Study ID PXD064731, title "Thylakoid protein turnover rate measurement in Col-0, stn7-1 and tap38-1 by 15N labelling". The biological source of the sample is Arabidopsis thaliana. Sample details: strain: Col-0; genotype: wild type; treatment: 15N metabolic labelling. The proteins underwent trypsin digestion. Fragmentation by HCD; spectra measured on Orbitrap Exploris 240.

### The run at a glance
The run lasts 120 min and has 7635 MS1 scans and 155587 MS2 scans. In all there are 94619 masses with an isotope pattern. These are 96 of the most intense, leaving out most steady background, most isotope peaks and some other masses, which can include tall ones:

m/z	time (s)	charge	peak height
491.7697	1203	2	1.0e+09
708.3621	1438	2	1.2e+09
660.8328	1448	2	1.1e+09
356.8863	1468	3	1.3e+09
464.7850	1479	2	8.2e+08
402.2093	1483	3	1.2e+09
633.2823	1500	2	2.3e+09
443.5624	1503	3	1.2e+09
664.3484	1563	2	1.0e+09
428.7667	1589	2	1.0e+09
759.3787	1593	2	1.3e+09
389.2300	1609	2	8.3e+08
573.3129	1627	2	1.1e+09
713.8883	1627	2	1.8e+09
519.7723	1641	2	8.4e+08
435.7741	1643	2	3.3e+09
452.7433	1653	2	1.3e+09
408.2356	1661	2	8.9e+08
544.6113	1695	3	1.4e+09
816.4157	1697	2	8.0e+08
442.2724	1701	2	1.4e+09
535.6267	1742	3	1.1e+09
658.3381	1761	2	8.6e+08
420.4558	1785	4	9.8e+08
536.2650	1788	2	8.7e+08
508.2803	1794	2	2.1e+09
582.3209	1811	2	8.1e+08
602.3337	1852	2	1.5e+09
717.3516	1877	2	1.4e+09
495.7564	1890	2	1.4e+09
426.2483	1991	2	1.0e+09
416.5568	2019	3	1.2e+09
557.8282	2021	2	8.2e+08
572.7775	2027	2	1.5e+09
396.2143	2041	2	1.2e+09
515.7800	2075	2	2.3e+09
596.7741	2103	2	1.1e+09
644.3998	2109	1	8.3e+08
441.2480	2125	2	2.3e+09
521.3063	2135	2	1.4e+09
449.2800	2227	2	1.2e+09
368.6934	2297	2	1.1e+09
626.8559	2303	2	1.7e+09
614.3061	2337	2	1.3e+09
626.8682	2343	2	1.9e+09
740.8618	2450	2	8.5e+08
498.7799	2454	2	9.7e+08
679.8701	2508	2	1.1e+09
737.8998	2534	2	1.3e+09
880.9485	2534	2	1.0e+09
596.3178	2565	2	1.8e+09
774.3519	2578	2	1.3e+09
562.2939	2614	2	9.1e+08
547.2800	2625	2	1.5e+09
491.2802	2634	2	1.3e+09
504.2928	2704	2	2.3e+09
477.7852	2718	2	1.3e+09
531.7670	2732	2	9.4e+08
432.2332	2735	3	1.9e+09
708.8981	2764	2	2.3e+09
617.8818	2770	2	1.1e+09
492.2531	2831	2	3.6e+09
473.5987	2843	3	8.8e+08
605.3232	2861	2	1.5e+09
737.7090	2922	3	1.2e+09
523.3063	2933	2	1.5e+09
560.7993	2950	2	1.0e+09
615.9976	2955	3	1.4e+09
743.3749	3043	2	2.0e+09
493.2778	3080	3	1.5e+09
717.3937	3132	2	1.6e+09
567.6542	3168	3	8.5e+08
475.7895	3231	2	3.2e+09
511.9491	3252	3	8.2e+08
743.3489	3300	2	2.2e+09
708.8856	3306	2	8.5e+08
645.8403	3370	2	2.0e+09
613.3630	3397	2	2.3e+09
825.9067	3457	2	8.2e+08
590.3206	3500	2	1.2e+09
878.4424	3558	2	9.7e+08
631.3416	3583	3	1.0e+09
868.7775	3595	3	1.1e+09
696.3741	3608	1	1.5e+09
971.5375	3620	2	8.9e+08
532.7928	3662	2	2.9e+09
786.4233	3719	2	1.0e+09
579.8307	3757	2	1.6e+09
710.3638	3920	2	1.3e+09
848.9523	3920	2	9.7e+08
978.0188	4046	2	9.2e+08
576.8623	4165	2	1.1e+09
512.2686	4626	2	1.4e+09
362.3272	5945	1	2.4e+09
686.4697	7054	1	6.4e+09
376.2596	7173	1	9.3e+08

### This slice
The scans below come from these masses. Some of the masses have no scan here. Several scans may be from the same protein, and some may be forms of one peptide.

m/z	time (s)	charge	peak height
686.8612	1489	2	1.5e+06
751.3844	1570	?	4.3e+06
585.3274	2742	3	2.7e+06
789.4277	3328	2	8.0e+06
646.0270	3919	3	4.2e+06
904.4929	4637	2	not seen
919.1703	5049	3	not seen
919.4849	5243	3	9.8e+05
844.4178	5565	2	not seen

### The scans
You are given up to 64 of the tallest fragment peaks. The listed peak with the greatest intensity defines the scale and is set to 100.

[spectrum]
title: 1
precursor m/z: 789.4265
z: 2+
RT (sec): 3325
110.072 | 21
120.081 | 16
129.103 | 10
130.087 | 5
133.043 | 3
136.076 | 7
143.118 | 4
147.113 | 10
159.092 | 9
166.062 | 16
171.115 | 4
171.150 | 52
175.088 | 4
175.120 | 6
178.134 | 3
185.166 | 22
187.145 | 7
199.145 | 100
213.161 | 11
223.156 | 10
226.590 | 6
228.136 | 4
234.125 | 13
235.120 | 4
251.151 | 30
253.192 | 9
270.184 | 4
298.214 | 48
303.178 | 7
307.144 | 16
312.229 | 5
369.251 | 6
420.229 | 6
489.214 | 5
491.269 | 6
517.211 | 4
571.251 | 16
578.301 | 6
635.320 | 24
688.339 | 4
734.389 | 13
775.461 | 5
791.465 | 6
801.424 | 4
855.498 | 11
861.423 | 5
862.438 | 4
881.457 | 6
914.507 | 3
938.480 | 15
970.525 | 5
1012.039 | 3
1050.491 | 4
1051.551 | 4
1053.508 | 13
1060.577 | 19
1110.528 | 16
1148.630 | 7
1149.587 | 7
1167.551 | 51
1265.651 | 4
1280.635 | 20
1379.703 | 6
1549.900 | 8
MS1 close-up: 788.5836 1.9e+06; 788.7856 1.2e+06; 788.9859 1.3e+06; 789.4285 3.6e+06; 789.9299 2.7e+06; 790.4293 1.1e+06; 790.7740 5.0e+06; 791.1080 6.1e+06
Top hit: VVVLGGN[+0.9840]GFVGSAIC[+57.0215]K
Probability: 99%
Other possibilities: none close
Ions assigned:
199.145 b2
171.150 a2
1167.551 y12
298.214 b3
635.320 y6
185.166 VL-CO internal
1280.635 y13
120.081 imm F
1110.528 y11
307.144 y2
938.480 y9
1053.508 y10
734.389 y7
213.161 VL internal
129.103 y1-H2O
147.113 y1
420.229 y3
578.301 y5
369.251 VVLG internal
491.269 y4
1379.703 y14
881.457 y8
312.229 VVL internal
130.087 y1-NH3
270.184 VLG internal
171.115 LG internal
143.118 LG-CO internal
228.136 LGG internal
133.043 imm C(cam)

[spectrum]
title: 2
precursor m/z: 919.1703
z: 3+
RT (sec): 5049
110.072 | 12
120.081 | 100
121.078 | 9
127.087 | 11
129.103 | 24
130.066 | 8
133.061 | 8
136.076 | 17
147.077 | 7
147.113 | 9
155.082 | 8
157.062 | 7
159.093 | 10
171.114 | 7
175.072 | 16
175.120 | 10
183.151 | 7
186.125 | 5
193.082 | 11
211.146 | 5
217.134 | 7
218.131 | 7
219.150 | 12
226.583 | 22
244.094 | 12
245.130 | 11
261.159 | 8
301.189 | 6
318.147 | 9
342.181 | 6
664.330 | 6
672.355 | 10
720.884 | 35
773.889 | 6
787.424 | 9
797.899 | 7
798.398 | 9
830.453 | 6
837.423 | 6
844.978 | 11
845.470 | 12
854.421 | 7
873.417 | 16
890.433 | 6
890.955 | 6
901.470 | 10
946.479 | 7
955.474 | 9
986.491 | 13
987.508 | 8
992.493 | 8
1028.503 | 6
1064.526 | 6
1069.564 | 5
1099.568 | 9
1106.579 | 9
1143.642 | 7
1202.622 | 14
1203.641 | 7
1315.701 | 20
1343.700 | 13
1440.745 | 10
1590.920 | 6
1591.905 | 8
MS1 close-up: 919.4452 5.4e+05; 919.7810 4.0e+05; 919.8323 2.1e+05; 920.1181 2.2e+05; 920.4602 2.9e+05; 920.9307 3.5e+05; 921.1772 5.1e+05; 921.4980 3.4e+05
Top hit: FVLITVHDYNLPPFILSNGYFTGK
Probability: 90%
Other possibilities: none close
Ions assigned:
120.081 imm F
720.884 y13++
129.103 y1-H2O
1315.701 b11
136.076 imm Y
873.417 y8
1202.622 b10
986.491 y9
1343.700 y12
110.072 imm H
219.150 a2
245.130 PF internal
672.355 y12++
1440.745 y13
1099.568 y10
147.113 y1
261.159 FI internal
217.134 PF-CO internal
183.151 LP-CO internal
342.181 PPF internal
186.125 y2-H2O
211.146 LP internal

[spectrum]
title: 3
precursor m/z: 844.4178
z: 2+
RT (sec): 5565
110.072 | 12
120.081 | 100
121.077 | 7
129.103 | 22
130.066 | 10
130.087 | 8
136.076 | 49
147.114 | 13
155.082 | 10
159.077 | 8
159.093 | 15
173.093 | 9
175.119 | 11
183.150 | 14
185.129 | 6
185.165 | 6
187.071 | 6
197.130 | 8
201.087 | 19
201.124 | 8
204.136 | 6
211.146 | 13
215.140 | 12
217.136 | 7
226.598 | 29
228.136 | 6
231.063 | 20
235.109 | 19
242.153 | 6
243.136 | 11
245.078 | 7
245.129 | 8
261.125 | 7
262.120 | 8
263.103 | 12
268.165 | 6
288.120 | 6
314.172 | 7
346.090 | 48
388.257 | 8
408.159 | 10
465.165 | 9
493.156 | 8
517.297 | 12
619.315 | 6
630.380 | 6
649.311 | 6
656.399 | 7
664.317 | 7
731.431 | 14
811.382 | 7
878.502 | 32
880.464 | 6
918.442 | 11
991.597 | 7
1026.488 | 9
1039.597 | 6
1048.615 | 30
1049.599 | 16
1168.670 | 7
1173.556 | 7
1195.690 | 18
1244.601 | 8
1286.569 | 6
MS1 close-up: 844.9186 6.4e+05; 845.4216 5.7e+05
Top hit: DDDFFGIFTIEQIK
Probability: 99%
Other possibilities: none close
Ions assigned:
120.081 imm F
346.090 b3
878.502 y7
1048.615 y9
129.103 y1-H2O
231.063 b2
1195.690 y10
731.431 y6
147.114 y1
517.297 y4
465.165 a4
130.087 y1-NH3
388.257 y3
493.156 b4
991.597 y8
630.380 y5

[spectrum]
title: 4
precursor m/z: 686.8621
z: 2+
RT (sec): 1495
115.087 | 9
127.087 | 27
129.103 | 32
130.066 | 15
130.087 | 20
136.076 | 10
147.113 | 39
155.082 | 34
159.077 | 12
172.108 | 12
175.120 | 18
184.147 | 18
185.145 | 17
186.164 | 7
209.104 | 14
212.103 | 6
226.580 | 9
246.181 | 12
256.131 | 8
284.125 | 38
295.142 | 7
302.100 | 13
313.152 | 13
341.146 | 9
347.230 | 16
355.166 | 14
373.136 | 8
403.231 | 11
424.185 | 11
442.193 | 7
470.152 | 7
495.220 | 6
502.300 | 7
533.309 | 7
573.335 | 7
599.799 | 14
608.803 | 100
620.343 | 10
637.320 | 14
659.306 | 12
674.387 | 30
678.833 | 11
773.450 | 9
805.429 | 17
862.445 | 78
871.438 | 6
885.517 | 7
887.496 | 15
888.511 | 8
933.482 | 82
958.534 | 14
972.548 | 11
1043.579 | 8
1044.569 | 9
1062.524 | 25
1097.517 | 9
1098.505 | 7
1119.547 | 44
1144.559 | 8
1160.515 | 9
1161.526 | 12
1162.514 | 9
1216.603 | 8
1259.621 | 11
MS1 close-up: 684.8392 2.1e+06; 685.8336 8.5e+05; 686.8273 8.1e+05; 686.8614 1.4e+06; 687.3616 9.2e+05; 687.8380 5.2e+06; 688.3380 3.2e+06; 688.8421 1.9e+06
Top hit: IN[+0.9840]GEANVTAVNAAK
Probability: 90%
Other possibilities: none close
Ions assigned:
147.113 y1
129.103 y1-H2O
674.387 y7
130.087 y1-NH3
887.496 y9
958.534 y10
403.231 y4
1259.621 y13
773.450 y8
573.335 y6
502.300 y5

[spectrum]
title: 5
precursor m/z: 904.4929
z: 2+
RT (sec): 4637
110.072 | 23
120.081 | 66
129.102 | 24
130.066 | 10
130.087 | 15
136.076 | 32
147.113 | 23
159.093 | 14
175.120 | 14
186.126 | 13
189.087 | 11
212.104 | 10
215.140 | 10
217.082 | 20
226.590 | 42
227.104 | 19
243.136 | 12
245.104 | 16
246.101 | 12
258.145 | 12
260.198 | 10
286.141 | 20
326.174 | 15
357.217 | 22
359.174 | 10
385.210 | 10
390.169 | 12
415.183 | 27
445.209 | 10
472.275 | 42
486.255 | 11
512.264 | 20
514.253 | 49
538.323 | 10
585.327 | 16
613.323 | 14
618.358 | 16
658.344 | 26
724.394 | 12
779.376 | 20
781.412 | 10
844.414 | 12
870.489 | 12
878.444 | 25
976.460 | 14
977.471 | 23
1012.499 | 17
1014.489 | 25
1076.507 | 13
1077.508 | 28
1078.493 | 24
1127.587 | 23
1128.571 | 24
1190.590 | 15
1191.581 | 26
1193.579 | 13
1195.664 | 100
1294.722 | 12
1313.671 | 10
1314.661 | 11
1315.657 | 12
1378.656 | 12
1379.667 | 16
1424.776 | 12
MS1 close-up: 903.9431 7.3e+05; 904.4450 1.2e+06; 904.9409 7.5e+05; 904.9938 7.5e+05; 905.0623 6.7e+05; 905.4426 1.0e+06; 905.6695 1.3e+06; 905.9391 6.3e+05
Top hit: VN[+0.9840]GIEVPLDLVGEPLDK
Probability: 85%
Other possibilities: none close
Ions assigned:
1195.664 y11
514.253 b5
472.275 y4
415.183 N[+0.9840]GIE internal
658.344 y6
129.102 y1-H2O
147.113 y1
357.217 y3-H2O
286.141 N[+0.9840]GI internal
585.327 a6
326.174 EVP internal
130.087 y1-NH3
613.323 b6
870.489 y8
1294.722 y12
486.255 a5
538.323 PLDLV internal
385.210 b4

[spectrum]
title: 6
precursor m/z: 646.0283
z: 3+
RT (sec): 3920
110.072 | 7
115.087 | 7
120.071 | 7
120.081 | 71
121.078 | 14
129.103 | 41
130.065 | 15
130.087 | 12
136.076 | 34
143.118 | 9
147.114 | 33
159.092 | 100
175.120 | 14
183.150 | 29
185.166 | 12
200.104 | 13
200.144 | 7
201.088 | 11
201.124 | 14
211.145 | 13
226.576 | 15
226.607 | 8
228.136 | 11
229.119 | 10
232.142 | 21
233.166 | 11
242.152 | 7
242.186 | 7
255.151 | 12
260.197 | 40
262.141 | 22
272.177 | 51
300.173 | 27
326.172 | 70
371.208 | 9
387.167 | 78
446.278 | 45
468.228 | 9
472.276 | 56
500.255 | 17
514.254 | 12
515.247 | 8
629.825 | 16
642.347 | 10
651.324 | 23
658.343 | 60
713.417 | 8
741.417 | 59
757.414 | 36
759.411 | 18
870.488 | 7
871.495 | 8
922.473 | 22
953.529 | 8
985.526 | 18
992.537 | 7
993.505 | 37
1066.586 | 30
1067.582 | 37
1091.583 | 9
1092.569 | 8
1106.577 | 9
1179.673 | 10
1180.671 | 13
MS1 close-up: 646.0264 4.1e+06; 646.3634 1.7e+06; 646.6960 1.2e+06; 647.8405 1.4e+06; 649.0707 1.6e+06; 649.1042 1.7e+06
Relative to scan 5, this peptide measures about 128.09 Da heavier. The peaks in common include scan 5's y1, y4, y6 and y8. Moved by the same mass: scan 5's b5 to 642.347 (b6 here), b6 to 741.417 (b7 here).
Top hit: KVN[+0.9840]GIEVPLDLVGEPLDK
Probability: 90%
Other possibilities: none close
Ions assigned:
326.172 b3-NH3
658.343 y6
741.417 b7
472.276 y4
129.103 y1-H2O
1067.582 b10 M+1
757.414 y7
147.114 y1
1066.586 b10
262.141 y2
985.526 y9
211.145 b2-NH3
1180.671 b11 M+1
130.087 y1-NH3
642.347 b6
1179.673 b11
371.208 b7++
713.417 a7
870.488 y8

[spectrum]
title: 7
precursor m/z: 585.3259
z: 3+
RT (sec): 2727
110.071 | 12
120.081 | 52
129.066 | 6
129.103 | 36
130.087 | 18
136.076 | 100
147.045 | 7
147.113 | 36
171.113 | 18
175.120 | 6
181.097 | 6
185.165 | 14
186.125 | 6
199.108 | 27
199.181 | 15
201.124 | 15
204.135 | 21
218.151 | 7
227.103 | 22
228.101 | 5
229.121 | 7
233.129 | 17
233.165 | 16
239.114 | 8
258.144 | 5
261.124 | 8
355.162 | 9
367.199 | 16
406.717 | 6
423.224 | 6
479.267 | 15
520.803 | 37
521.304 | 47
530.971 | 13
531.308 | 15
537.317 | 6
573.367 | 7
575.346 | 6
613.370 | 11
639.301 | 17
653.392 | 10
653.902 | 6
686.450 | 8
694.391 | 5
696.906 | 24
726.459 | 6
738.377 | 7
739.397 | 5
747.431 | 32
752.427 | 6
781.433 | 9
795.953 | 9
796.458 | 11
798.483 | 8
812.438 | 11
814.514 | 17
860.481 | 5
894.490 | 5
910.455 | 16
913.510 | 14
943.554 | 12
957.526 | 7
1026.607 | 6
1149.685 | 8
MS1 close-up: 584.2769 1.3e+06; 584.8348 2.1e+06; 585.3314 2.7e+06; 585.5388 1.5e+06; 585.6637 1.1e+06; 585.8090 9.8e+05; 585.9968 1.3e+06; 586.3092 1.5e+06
Top hit: YPTSGVVLRPGFIYGK
Probability: 99%
Other possibilities: none close
Ions assigned:
136.076 imm Y
120.081 imm F
147.113 y1
129.103 y1-H2O
747.431 y14++
696.906 y13++
204.135 y2
130.087 y1-NH3
233.129 a2
367.199 y3
531.308 y15+++ M+1
530.971 y15+++
796.458 y15++ M+1
653.392 y12++
795.953 y15++
781.433 y7
261.124 b2
1149.685 y10
575.346 y10++
186.125 y2-H2O
694.391 b13++

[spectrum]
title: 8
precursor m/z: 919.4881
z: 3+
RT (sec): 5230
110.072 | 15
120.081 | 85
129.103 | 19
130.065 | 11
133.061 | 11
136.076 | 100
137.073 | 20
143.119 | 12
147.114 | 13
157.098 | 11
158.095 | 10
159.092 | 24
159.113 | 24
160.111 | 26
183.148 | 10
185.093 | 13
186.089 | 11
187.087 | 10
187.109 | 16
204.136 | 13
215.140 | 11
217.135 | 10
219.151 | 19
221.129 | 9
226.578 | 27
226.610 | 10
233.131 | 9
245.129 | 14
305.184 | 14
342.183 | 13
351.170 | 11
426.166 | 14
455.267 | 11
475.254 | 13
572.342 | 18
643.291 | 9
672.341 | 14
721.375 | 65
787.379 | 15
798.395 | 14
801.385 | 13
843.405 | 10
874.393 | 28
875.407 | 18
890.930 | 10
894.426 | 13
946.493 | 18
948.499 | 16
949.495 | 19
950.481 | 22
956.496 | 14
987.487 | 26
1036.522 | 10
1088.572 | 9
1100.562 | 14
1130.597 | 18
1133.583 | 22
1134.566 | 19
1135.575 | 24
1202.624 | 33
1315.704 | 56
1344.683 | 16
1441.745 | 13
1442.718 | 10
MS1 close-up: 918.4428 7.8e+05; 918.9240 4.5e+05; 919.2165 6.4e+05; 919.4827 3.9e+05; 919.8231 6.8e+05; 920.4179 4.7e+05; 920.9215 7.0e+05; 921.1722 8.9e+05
Against scan 2, the neutral mass is about 0.95 Da heavier. Shared peaks include scan 2's b10, b11 and y1. Shifted by that mass, divided by the ion's charge: scan 2's y12 to 1344.683, y13++ to 721.375.
Top hit: FVLITVHDYNLPPFILSN[+0.9840]GYFTGK
Probability: 90%
Other possibilities: none close
Ions assigned:
136.076 imm Y
120.081 imm F
721.375 y13++
1315.704 b11
1202.624 b10
874.393 y8
987.487 y9
1133.583 y20-H2O++
129.103 y1-H2O
219.151 a2
187.109 y2-NH3
1344.683 y12
110.072 imm H
672.341 y6
1100.562 y10
245.129 PF internal
305.184 y3
147.114 y1
342.183 PPF internal
204.136 y2
1441.745 y13
215.140 IT internal
455.267 LPPF internal
217.135 PF-CO internal
1088.572 b9

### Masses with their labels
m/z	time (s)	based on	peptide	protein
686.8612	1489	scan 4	IN[+0.9840]GEANVTAVNAAK	At1g32220
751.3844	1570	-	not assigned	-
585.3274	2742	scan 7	YPTSGVVLRPGFIYGK	At1g32220
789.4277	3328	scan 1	VVVLGGN[+0.9840]GFVGSAIC[+57.0215]K	At1g32220
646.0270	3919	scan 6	KVN[+0.9840]GIEVPLDLVGEPLDK	At1g32220
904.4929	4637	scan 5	VN[+0.9840]GIEVPLDLVGEPLDK	At1g32220
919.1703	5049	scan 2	FVLITVHDYNLPPFILSNGYFTGK	At1g32220
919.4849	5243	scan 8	FVLITVHDYNLPPFILSN[+0.9840]GYFTGK	At1g32220
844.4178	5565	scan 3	DDDFFGIFTIEQIK	At1g32220

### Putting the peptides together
- Scans 1, 2, 3, 4, 5, 6, 7 and 8: 7 peptides of Uncharacterized protein At1g32220, chloroplastic (At1g32220, Q9FVR6). These scans cover residues 65-80, 146-159, 166-189, 200-215, 217-234 and 275-288 of its 296 residues.